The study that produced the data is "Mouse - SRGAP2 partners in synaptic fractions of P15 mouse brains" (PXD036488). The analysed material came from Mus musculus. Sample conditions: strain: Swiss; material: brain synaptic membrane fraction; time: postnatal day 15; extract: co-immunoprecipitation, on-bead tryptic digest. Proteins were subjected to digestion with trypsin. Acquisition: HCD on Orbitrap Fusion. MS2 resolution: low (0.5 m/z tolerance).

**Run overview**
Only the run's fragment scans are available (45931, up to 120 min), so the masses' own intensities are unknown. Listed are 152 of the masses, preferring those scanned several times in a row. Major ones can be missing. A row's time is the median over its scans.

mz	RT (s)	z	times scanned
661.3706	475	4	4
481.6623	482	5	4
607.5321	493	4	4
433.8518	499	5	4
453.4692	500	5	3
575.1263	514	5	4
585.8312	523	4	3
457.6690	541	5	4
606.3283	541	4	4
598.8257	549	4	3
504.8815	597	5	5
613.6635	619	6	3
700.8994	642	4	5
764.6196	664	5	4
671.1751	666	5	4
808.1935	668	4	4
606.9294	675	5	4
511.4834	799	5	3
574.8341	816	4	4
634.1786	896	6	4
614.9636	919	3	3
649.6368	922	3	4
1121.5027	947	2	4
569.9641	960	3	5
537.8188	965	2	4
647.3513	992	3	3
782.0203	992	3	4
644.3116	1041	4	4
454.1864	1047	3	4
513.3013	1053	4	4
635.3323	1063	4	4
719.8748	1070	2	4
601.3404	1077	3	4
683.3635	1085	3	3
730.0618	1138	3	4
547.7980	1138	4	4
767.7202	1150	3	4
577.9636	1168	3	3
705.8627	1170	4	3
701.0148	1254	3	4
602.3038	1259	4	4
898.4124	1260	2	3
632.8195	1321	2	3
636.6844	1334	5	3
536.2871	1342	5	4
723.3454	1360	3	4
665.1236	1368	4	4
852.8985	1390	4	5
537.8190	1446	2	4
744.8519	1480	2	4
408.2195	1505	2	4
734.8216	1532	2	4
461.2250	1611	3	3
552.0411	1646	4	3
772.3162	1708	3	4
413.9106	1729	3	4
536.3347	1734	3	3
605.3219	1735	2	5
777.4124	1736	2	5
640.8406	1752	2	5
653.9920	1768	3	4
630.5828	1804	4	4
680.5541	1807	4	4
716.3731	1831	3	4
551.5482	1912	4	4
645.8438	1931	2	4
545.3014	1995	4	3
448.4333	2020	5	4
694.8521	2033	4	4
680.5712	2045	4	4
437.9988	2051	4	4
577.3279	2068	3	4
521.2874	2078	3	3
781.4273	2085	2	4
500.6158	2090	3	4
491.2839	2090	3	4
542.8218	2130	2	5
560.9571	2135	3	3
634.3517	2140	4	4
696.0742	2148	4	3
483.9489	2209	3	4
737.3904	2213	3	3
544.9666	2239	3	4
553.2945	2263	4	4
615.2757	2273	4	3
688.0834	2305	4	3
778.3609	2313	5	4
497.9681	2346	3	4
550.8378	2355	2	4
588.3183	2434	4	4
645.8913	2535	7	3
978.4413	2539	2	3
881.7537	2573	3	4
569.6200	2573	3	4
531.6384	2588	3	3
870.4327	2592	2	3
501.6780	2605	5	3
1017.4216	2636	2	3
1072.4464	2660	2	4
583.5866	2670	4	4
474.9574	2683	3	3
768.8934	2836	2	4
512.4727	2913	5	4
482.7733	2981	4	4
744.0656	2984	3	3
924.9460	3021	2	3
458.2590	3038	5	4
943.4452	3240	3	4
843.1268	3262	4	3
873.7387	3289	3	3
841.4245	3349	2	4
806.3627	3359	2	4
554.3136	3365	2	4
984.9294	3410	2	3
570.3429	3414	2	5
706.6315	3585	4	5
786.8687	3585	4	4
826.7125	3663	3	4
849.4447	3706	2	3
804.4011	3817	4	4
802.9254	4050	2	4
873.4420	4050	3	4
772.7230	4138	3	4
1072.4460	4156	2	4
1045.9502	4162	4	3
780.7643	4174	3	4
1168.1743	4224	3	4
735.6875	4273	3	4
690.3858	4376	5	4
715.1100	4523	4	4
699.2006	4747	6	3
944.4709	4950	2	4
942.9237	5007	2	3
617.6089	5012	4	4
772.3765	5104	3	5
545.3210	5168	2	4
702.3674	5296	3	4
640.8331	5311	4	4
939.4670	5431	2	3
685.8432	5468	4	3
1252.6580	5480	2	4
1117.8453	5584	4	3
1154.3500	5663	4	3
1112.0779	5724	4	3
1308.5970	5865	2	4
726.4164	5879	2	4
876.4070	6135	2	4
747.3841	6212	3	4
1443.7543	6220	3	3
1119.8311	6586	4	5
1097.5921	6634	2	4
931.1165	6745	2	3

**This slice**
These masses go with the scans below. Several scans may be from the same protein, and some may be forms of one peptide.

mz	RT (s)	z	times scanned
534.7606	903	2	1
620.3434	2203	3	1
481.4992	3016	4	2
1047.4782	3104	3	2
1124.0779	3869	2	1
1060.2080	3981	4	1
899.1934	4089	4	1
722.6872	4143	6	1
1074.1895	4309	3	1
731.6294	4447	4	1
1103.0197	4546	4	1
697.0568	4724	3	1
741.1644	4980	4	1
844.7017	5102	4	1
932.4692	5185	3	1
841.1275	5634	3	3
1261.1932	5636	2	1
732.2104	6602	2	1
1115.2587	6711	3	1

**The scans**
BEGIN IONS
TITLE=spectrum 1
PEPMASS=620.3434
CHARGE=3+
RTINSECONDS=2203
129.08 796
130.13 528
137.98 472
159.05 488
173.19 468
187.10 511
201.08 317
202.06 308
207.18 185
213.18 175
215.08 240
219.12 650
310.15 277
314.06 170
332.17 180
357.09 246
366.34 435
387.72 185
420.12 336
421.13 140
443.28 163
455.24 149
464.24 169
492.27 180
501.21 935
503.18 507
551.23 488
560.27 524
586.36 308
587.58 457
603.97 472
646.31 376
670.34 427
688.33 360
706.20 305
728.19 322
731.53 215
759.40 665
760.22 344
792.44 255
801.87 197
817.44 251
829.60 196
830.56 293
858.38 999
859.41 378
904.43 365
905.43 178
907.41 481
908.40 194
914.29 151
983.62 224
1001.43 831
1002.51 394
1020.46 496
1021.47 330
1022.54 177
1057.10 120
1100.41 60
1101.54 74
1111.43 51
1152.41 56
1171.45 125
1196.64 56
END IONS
Explained peaks: y5 (503.18); y6 +G (560.27); y7 +Q (688.33); y8 +E (817.44); y9 +S (904.43); y10 +P (1001.43); y10 2+ (501.21); y11 +V (1100.41); y11 2+ (551.23); y14 2+ +QLI (728.19); b5 (646.31); b6 +I (759.40); b7 +V (858.38); b10 2+ +PSE (586.36); y3-H2O (357.09); y10-H2O 2+ (492.27); y12-NH3 (1196.64); a7 (830.56); b6 isotope (760.22); b7 isotope (859.41); y9 isotope (905.43); y10 isotope (1002.51)
ID: FTRQLIVPSEQGGALSR
Est. probability: 0.99

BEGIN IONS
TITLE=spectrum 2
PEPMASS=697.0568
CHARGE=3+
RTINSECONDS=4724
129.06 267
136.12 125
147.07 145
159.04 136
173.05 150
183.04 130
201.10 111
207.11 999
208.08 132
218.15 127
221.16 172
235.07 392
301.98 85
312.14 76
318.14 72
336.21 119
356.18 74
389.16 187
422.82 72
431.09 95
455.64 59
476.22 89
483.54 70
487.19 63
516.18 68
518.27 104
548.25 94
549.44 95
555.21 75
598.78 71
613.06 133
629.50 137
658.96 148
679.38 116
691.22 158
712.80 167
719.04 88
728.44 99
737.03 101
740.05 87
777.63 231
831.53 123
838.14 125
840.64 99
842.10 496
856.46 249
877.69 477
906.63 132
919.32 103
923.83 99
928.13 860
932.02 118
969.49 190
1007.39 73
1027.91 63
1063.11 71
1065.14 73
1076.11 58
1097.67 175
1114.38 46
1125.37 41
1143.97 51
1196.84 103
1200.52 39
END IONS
Explained peaks: y1 +K (147.07); y2 +A (218.15); y5 +NLA (516.18); y6 +I (629.50); y7 +V (728.44); y8 +Q (856.46); y9 +L (969.49); y10 +K (1097.67); y10 2+ (549.44); y11 +V (1196.84); y11 2+ (598.78); y13 2+ +DI (712.80); y14 2+ +E (777.63); y15 2+ +E (842.10); y16 2+ +A (877.69); y17 2+ +T (928.13); b2 +SF (235.07); b3 +T (336.21); y1-H2O (129.06); y2-NH3 (201.10); b3-H2O (318.14); b4-H2O (389.16); a2 (207.11); p-H2O 3+ (691.22)
ID: SFTAEEDIVKLQVINLAAK
Est. probability: 0.99

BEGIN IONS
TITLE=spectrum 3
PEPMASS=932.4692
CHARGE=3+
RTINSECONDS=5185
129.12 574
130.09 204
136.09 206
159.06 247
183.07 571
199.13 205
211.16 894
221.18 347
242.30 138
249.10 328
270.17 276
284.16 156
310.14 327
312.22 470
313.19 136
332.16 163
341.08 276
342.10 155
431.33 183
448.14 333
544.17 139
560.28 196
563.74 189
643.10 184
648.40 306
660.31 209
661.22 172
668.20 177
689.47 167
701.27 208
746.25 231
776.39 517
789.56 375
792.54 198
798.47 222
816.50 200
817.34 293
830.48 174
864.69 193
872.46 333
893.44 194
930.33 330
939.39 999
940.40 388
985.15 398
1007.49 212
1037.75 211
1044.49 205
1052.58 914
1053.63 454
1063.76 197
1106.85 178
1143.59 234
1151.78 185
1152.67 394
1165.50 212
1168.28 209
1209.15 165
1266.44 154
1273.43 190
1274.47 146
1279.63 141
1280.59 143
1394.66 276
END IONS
Explained peaks: y3 2+ +GLK (159.06); y4 +M (448.14); y6 +TV (648.40); y7 +Q (776.39); y8 +Y (939.39); y9 +L (1052.58); y11 +NI (1279.63); y12 +D (1394.66); b6 (746.25); b7 +A (817.34); b8 +L (930.33); b9 +N (1044.49); b11 +TQ (1273.43); b12 2+ +Q (701.27); b15 2+ +DNI (872.46); y1-H2O (129.12); y10 or b20-H2O 2+ (1165.50); immonium Y (136.09); y8 isotope (940.40); y9 isotope (1053.63); b11 isotope (1274.47)
ID: LKEEDMALNTQQDNILYQTVMGLK
Est. probability: 0.99

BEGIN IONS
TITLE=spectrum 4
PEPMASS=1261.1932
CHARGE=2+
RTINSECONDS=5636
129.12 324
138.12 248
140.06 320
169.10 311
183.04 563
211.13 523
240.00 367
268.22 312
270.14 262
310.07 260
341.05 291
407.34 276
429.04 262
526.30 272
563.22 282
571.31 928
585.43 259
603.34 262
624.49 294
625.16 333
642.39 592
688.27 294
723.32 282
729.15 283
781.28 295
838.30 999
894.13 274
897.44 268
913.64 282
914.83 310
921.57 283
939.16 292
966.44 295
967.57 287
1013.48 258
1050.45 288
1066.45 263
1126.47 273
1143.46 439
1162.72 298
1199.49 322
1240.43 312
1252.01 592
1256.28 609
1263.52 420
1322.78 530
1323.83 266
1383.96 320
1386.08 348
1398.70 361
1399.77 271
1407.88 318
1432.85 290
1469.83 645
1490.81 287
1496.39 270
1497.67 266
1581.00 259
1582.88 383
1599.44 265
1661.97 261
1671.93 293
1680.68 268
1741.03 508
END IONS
Explained peaks: y5 (571.31); y6 +A (642.39); y13 (1322.78); y14 +F (1469.83); y15 +L (1582.88); y17 +SA (1741.03); b8 (781.28); b12 (1199.49); b10-H2O (921.57); a2 (129.12); p-H2O 2+ (1252.01); y13 isotope (1323.83)
ID: GVPVAEEVSALFAGELNPVAPKAQK
Est. probability: 0.90

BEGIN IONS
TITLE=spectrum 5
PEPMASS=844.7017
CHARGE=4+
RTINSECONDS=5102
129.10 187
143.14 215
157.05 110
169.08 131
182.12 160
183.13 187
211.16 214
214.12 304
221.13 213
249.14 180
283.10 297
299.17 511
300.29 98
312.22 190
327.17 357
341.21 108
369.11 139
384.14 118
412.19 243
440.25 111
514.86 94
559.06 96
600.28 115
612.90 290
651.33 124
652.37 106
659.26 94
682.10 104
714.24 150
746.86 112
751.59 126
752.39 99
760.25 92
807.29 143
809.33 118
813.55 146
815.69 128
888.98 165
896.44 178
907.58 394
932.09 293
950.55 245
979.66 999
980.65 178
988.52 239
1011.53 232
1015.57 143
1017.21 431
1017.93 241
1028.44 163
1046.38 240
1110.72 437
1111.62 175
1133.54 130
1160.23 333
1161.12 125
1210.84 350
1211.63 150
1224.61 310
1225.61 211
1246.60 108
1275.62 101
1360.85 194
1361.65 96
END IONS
Explained peaks: y5 (600.28); y6 +N (714.24); y7 +V (813.55); y9 +SQ (1028.44); y9 2+ (514.86); y11 +PV (1224.61); y11 2+ (612.90); y16 2+ (896.44); y17 2+ +A (932.09); y18 2+ +I (988.52); y19 2+ +D (1046.38); y20 2+ +E (1110.72); y21 2+ +V (1160.23); y22 2+ +T (1210.84); y23 2+ +E (1275.62); y25 2+ +GN (1360.85); y25 3+ (907.58); y28 3+ +ISE (1017.21); b2 +GV (157.05); b3 +G (214.12); b4 +I (327.17); b5 +I (440.25); b9-H2O (809.33); a4 (299.17); a2 or y1-H2O (129.10); y27 3+ or y18-H2O 2+ (979.66); y11 isotope (1225.61)
ID: GVGIISEGNETVEDIAARLNIPVSQVNPREAK
Est. probability: 0.99

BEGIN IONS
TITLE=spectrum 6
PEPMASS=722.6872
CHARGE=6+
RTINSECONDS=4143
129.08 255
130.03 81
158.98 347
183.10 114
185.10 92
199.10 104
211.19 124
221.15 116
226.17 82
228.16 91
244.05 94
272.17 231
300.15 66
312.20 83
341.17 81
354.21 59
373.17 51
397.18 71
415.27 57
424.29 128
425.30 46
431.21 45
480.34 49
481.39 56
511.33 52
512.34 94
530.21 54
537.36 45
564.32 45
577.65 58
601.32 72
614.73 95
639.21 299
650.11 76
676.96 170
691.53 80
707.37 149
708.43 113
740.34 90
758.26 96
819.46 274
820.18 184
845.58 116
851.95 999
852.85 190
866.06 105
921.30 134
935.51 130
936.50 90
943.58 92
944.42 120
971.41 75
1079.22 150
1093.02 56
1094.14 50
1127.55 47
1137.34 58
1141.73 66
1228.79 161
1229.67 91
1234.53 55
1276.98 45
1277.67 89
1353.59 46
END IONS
Explained peaks: y2 +PR (272.17); y4 +EE (530.21); y9 (1127.55); y9 2+ (564.32); y11 2+ +PK (676.96); y18 2+ (1079.22); y19 3+ +D (758.26); y21 2+ +PS (1228.79); y21 3+ (819.46); y22 2+ +P (1276.98); y22 3+ (851.95); b2 +KV (228.16); b4 +PV (424.29); b7 +PEG (707.37); b7 2+ (354.21); b9 +LD (935.51); b12 +LDA (1234.53); b2-NH3 (211.19); immonium W (158.98); b4 isotope (425.30); b9 isotope (936.50)
ID: KVPVPEGLDLDAWINEPPSDSESEDEKPKAIFHEEEPR isolated at M+2
Est. probability: 0.95

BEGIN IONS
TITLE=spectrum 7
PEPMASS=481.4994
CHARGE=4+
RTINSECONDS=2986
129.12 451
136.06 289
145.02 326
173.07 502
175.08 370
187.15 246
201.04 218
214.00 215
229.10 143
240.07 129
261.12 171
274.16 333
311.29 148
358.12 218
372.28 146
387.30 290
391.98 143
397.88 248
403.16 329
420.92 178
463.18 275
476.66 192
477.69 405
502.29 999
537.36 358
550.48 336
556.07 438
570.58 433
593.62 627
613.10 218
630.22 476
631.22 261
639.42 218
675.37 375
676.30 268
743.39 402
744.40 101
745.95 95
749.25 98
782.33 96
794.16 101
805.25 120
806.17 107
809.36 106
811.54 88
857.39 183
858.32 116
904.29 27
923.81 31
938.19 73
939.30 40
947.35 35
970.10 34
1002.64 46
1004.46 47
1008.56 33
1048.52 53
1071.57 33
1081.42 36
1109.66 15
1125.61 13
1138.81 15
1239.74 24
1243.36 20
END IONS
Explained peaks: y1 +R (175.08); y2 +V (274.16); y3 +L (387.30); y4 +D (502.29); y5 +Q (630.22); y6 +L (743.39); y6 2+ (372.28); y7 +N (857.39); y13 3+ (556.07); y14 3+ +I (593.62); b2 +GS (145.02); b4 2+ +ID (187.15); b3-H2O (240.07); b7-H2O (805.25); b9-H2O (1048.52); y5 isotope (631.22); y6 isotope (744.40); y7 isotope (858.32)
ID: GSIDRM(ox)FDKNLQDLVR
Est. probability: 0.99

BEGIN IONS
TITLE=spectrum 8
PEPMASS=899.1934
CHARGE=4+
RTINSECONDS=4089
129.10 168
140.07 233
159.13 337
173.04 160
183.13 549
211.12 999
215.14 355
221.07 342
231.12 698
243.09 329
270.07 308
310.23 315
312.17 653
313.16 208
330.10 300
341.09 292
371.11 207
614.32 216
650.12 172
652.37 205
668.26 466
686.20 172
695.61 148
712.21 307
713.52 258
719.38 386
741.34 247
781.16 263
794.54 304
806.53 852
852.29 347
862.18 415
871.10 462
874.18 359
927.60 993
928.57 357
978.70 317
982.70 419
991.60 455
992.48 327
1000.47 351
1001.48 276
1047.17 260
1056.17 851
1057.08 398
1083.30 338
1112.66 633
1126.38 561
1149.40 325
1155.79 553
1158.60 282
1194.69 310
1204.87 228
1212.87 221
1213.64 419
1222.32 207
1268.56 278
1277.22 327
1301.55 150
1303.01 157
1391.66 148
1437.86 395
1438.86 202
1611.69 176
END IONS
Explained peaks: y5 (614.32); y13 (1611.69); y16 2+ +QLE (991.60); y17 2+ +E (1056.17); y18 2+ +L (1112.66); y20 2+ +NS (1212.87); y21 2+ +Q (1277.22); y23 2+ +TQ (1391.66); b2 +IE (243.09); b8 (741.34); b8 2+ (371.11); b17 2+ (871.10); b18 2+ +L (927.60); y1-H2O (129.10); y17-H2O 2+ (1047.17); b17-H2O 2+ (862.18); a2 (215.14); y21-H2O 2+ or y21-NH3 2+ (1268.56)
ID: IEGGNGNVATQQNSLEQLEPDYFKDMTPTIRK
Est. probability: 0.90

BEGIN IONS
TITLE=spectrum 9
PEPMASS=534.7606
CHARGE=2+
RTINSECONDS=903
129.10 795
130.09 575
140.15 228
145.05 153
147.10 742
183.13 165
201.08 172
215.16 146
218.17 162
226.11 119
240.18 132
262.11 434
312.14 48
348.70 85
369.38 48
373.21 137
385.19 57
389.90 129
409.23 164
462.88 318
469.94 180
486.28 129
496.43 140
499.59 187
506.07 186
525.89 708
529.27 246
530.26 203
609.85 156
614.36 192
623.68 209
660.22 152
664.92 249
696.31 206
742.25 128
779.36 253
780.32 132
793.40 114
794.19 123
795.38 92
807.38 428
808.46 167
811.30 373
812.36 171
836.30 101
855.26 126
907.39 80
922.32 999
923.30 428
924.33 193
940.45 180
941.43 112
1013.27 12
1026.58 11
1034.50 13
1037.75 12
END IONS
Explained peaks: y1 +K (147.10); y2 +D (262.11); y3 +F (409.23); y5 +RM (696.31); y5 2+ (348.70); y6 +D (811.30); y7 2+ +I (462.88); b2 +GS (145.05); b4 +ID (373.21); b5 +R (529.27); b6 +M (660.22); b7 +F (807.38); b8 +D (922.32); y1-H2O (129.10); y7-NH3 (907.39); b3-H2O (240.18); a7 (779.36); p-H2O 2+ (525.89); b7 isotope (808.46); y6 isotope (812.36); b8 isotope (923.30)
ID: GSIDRMFDK
Est. probability: 0.99

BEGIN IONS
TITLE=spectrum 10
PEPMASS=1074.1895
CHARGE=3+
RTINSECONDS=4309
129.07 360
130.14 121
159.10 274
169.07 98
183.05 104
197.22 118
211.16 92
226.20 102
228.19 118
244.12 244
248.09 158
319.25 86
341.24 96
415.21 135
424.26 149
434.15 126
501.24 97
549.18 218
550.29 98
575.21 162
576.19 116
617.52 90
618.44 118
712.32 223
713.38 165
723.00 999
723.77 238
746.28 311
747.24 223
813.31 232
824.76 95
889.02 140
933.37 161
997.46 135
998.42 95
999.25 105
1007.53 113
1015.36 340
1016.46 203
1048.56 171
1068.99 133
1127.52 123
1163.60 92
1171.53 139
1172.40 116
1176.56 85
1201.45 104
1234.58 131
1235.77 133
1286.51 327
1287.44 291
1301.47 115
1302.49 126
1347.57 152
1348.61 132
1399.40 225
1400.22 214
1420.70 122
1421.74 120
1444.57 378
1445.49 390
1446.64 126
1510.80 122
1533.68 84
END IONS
Explained peaks: y2 +PK (244.12); y4 +EK (501.24); y12 (1347.57); y13 +P (1444.57); y13 2+ (723.00); y21 2+ (1201.45); y23 2+ +GL (1286.51); y25 2+ +PE (1399.40); y25 3+ (933.37); b2 +KV (228.19); b4 +PV (424.26); b10 (1048.56); b11 +D (1163.60); b12 +A (1234.58); b13 +W (1420.70); b14 +I (1533.68); b15 2+ +N (824.76); b16 2+ +E (889.02); y1-H2O (129.07); y2-H2O (226.20); b2-NH3 (211.16); immonium W (159.10); y12 isotope (1348.61); b13 isotope (1421.74); y13 isotope (1445.49)
ID: KVPVPEGLDLDAWINEPPSDSESEDEKPK
Est. probability: 0.99

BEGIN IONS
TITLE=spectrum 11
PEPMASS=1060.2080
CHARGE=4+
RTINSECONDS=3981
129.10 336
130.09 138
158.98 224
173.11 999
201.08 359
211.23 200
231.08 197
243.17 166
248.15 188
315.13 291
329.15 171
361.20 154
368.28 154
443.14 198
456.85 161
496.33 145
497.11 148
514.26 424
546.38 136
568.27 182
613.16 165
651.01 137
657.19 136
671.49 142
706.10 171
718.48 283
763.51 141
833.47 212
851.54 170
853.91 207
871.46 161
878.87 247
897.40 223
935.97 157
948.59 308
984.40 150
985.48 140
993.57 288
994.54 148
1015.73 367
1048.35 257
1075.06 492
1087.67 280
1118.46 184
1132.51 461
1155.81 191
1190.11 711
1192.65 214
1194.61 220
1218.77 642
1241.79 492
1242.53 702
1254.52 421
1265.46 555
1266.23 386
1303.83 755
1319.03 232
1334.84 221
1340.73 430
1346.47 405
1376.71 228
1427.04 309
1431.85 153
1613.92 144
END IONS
Explained peaks: y2 +TK (248.15); y3 +L (361.20); y5 +GK (546.38); y7 +AT (718.48); y8 +D (833.47); y9 +D (948.59); y11 2+ +YL (613.16); y12 2+ +W (706.10); y13 2+ +D (763.51); y16 2+ +DDD (935.97); y17 2+ +D (993.57); y18 2+ +Y (1075.06); y19 2+ +D (1132.51); y20 2+ +D (1190.11); y21 2+ +E (1254.52); y22 2+ +E (1319.03); y23 2+ +D (1376.71); y24 2+ +T (1427.04); y31 3+ (1194.61); y35 3+ (1303.83); y36 3+ +Q (1346.47); b2 +SL (201.08); b3 +Q (329.15); b4 +N (443.14); b5 +A (514.26); b23 2+ (1241.79); y1-H2O (129.10); y2-NH3 (231.08); b5-H2O (496.33); b6-NH3 (568.27); a2 (173.11); immonium W (158.98)
ID: SLQNAAAEVKGDAETDEEDDYDDDDDWYLDDATGKLTK isolated at M+1
Est. probability: 0.99

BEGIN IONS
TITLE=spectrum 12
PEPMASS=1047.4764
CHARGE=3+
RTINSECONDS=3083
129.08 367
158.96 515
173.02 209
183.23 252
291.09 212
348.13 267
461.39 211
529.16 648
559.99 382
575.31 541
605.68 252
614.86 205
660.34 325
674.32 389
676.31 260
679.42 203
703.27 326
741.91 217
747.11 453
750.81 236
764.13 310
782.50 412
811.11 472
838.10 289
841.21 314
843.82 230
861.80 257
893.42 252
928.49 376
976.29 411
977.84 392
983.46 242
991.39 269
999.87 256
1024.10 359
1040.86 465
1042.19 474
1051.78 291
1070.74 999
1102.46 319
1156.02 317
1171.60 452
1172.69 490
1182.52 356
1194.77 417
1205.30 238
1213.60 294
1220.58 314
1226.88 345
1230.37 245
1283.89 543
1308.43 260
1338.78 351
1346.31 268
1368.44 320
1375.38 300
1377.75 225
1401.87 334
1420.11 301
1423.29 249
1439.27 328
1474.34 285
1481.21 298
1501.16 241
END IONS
Explained peaks: -
ID: not identified

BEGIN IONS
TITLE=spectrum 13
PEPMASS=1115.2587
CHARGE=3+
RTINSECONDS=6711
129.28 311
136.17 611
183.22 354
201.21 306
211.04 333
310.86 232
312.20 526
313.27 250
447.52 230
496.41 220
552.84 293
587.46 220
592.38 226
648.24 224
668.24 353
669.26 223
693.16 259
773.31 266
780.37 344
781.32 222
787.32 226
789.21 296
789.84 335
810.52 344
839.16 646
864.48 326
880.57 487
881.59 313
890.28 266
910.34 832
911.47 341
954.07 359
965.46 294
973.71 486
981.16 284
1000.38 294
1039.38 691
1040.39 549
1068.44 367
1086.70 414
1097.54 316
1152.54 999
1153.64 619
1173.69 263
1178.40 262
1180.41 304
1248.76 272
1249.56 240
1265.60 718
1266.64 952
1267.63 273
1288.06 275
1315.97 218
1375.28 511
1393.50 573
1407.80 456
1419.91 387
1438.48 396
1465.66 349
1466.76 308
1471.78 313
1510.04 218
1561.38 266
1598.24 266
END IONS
Explained peaks: y6 (668.24); y8 +NQ (910.34); y9 +E (1039.38); y10 +L (1152.54); y11 +I (1265.60); y13 +SI (1465.66); b9 2+ (496.41); b14 2+ (789.21); b15 2+ +V (839.16); b29 2+ (1598.24); b7-H2O (773.31); immonium Y (136.17); y8 isotope (911.47); y9 isotope (1040.39); y10 isotope (1153.64); y13 isotope (1466.76)
ID: VTYDIQASLQKDSQVTVSIILENQSSSFLK isolated at M+2
Est. probability: 0.85

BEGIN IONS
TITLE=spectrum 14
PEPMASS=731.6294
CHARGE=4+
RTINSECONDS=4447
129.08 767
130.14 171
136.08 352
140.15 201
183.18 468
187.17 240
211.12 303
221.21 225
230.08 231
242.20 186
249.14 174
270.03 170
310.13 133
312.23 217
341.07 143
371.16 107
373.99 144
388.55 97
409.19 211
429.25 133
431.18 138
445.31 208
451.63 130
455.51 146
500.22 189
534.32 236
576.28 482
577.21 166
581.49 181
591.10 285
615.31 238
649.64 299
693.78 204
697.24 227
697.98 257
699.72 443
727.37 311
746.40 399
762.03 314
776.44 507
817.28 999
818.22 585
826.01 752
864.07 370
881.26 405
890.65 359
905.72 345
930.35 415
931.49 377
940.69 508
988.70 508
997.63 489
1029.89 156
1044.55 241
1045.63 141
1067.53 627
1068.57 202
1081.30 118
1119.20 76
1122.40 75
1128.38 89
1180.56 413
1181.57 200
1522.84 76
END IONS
Compared with scan 3, this peptide measures about 128.10 Da heavier. Recurring here: scan 3's b6, b7, b8 and b9. Shifted by that mass: scan 3's y4 to 576.28 (y5 here), y6 to 776.44 (y7 here), y8 to 1067.53 (y9 here), y9 to 1180.56 (y10 here), y12 to 1522.84 (y13 here).
Explained peaks: y4 (445.31); y5 +M (576.28); y7 +TV (776.44); y9 +YQ (1067.53); y9 2+ (534.32); y10 +L (1180.56); y13 +DNI (1522.84); y13 2+ (762.03); y14 2+ +Q (826.01); y16 2+ +TQ (940.69); y17 2+ +N (997.63); b2 +LK (242.20); b3 +E (371.16); b4 +E (500.22); b5 +D (615.31); b6 +M (746.40); b7 +A (817.28); b7 2+ (409.19); b8 +L (930.35); b9 +N (1044.55); y1-H2O (129.08); b10-NH3 (1128.38); p-H2O 4+ (727.37); immonium Y (136.08); y5 isotope (577.21); b7 isotope (818.22); b9 isotope (1045.63); y9 isotope (1068.57); y10 isotope (1181.57)
ID: LKEEDMALNTQQDNILYQTVMGLKK
Est. probability: 0.99

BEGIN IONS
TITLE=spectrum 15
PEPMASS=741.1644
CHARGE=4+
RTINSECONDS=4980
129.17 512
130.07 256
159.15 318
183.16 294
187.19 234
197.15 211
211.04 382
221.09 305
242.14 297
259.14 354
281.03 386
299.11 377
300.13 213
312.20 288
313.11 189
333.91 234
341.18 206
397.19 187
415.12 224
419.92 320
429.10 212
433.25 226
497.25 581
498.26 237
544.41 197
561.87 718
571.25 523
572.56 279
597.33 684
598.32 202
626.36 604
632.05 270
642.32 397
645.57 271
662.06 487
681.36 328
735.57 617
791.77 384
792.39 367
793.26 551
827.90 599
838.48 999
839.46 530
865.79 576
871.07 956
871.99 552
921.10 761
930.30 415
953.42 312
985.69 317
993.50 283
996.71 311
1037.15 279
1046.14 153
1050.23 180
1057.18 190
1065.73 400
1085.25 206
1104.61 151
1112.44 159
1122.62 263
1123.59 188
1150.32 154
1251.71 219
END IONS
Explained peaks: y5 (571.25); y6 +A (642.32); y8 +PV (838.48); y8 2+ (419.92); y10 +LN (1065.73); y12 +GE (1251.71); y12 2+ (626.36); y13 2+ +A (662.06); y14 2+ +F (735.57); y15 2+ +L (791.77); y16 2+ +A (827.90); y17 2+ +S (871.07); y21 2+ (1085.25); b2 +LQ (242.14); b4 2+ +AK (221.09); b6 +GV (597.33); b6 2+ (299.11); b8 2+ +PV (397.19); b9 2+ +A (433.25); b10 +E (993.50); b10 2+ (497.25); b11 +E (1122.62); b11 2+ (561.87); b11-H2O (1104.61); b6 isotope (598.32); y8 isotope (839.46); b11 isotope (1123.59)
ID: LQAKGVPVAEEVSALFAGELNPVAPKAQK
Est. probability: 0.99

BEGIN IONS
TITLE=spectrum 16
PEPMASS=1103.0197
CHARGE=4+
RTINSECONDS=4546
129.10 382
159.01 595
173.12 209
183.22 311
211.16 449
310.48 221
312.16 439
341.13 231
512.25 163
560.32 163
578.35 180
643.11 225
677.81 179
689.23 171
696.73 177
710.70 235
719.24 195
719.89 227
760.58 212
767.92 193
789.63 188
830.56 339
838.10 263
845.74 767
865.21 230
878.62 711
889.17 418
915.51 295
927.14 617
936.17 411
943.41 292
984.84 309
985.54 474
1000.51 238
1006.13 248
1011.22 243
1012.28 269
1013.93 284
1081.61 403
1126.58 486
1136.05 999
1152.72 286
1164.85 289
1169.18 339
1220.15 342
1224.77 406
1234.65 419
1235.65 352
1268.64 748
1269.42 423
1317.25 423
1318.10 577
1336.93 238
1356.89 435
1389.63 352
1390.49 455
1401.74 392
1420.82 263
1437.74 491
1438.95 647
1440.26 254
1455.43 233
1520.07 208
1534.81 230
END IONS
Explained peaks: y7 (943.41); y16 2+ (1011.22); y20 2+ (1220.15); y21 2+ +P (1268.64); y22 2+ +P (1317.25); y22 3+ (878.62); y24 2+ +NE (1438.95); b12 (1234.65); b13 +W (1420.82); b16 2+ +INE (889.17); y4-H2O (512.25); y24-H3PO4 2+ (1389.63); b2-NH3 (211.16); immonium W (159.01); b12 isotope (1235.65)
ID: KVPVPEGLDLDAWINEPPSDSES(ph)EDEKPKAIFHEEEPR
Est. probability: 0.25
Competing matches: KVPVPEGLDLDAWINEPPSDS(ph)ESEDEKPKAIFHEEEPR, probability 0.15; KVPVPEGLDLDAWINEPPS(ph)DSESEDEKPKAIFHEEEPR, probability 0.05
The doubt is over which residue is modified.

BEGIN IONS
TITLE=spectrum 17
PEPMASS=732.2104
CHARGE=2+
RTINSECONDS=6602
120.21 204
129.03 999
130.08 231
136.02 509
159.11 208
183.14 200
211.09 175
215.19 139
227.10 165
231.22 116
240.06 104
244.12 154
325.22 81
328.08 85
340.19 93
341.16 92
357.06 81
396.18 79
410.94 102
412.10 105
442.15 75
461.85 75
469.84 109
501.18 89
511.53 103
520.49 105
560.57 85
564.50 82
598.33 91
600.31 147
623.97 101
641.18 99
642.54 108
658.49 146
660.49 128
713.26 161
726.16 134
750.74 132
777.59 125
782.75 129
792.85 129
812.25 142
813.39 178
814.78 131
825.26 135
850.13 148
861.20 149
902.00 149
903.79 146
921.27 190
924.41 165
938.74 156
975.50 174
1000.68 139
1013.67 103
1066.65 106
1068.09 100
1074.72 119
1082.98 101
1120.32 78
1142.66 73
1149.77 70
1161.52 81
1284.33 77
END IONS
Explained peaks: -
ID: not identified

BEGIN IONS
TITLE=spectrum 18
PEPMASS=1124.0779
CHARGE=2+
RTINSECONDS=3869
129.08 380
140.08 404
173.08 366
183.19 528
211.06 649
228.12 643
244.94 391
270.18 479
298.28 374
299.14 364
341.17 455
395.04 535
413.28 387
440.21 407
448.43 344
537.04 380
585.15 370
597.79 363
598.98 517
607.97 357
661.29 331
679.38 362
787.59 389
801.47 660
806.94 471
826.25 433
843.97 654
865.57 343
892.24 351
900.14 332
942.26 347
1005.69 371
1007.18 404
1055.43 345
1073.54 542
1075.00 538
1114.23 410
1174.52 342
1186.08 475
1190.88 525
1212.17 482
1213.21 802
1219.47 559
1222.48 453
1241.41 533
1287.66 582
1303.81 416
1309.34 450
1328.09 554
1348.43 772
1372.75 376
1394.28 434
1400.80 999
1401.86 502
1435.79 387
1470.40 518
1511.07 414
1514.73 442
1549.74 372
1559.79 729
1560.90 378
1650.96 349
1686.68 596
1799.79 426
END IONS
Explained peaks: y14 (1559.79); b2 +LN (228.12); b11 (1287.66); b12 +L (1400.80); b13 +N (1514.73); b2-NH3 (211.06); b4-H2O (440.21); y10 or b9 (1073.54); y11 or b10 (1174.52); b12 isotope (1401.86); y14 isotope (1560.90)
ID: LNETTETQRTLLNGDLQTSI
Est. probability: 0.90

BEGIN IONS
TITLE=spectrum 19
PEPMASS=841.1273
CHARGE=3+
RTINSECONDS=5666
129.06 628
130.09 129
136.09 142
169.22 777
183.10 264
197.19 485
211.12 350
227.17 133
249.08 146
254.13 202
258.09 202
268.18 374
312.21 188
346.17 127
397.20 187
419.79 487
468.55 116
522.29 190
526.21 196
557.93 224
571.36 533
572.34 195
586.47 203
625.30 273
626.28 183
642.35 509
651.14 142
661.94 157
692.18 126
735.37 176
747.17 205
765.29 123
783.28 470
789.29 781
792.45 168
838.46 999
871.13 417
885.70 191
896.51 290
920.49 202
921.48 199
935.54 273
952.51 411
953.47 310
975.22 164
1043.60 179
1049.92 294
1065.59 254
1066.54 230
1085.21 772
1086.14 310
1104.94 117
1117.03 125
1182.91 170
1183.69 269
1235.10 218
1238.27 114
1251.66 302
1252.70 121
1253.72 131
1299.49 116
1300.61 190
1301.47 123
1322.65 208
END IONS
Same neutral mass as scan 4, at another charge. Recurring here: scan 4's y5, y6 and y13.
Explained peaks: y3 +AQK (346.17); y5 +PK (571.36); y6 +A (642.35); y8 +PV (838.46); y8 2+ (419.79); y9 +N (952.51); y10 +L (1065.59); y12 +GE (1251.66); y13 +A (1322.65); y13 2+ (661.94); y14 2+ +F (735.37); y17 2+ +SAL (871.13); y18 2+ +V (920.49); y20 2+ +EE (1049.92); y21 2+ +A (1085.21); y23 3+ +PV (789.29); b3 +GVP (254.13); y2-NH3 (258.09); y6-NH3 (625.30); a2 or y1-H2O (129.06); y5 isotope (572.34); y9 isotope (953.47); y12 isotope (1252.70)
ID: GVPVAEEVSALFAGELNPVAPKAQK
Est. probability: 0.99

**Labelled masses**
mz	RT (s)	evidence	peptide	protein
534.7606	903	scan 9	GSIDRMFDK	Ap3d1
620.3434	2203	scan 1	FTRQLIVPSEQGGALSR	Ap3b2
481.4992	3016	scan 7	GSIDRM(ox)FDKNLQDLVR	Ap3d1
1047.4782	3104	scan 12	no label	-
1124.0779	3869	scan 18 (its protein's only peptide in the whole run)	LNETTETQRTLLNGDLQTSI	Sstr2 (rests on one peptide)
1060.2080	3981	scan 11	SLQNAAAEVKGDAETDEEDDYDDDDDWYLDDATGKLTK isolated at M+1	Riok1
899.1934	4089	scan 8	IEGGNGNVATQQNSLEQLEPDYFKDMTPTIRK	Ebag9
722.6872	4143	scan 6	KVPVPEGLDLDAWINEPPSDSESEDEKPKAIFHEEEPR isolated at M+2	Ap3d1
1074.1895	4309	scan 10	KVPVPEGLDLDAWINEPPSDSESEDEKPK	Ap3d1
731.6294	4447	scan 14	LKEEDMALNTQQDNILYQTVMGLKK	Riok1
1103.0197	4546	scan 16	KVPVPEGLDLDAWINEPPSDSES(ph)EDEKPKAIFHEEEPR (only a guess)	Ap3d1, if the peptide is right
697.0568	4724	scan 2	SFTAEEDIVKLQVINLAAK	Ap3b2
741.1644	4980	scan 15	LQAKGVPVAEEVSALFAGELNPVAPKAQK	Ap3d1
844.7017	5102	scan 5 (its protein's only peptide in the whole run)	GVGIISEGNETVEDIAARLNIPVSQVNPREAK	Atp1a2 (rests on one peptide)
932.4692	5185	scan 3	LKEEDMALNTQQDNILYQTVMGLK	Riok1
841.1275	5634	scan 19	GVPVAEEVSALFAGELNPVAPKAQK	Ap3d1
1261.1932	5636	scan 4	GVPVAEEVSALFAGELNPVAPKAQK	Ap3d1
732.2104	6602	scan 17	no label	-
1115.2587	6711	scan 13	VTYDIQASLQKDSQVTVSIILENQSSSFLK isolated at M+2	Ap3d1

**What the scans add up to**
- Scans 1 and 2: 2 peptides of AP-3 complex subunit beta-2 (Ap3b2, Q9JME5). These scans cover residues 529-547 and 581-597 of its 1082 residues.
- Scans 3, 11 and 14: 3 peptides of Serine/threonine-protein kinase RIO1 (Riok1, Q922Q2). These scans cover residues 43-80 and 449-473 of its 567 residues.
- Scans 4, 6, 7, 9, 10, 13, 15 and 19: 7 peptides of AP-3 complex subunit delta-1 (Ap3d1, O54774). These scans cover residues 8-23, 585-651 and 979-1008 of its 1199 residues. Scan 16 may belong here too.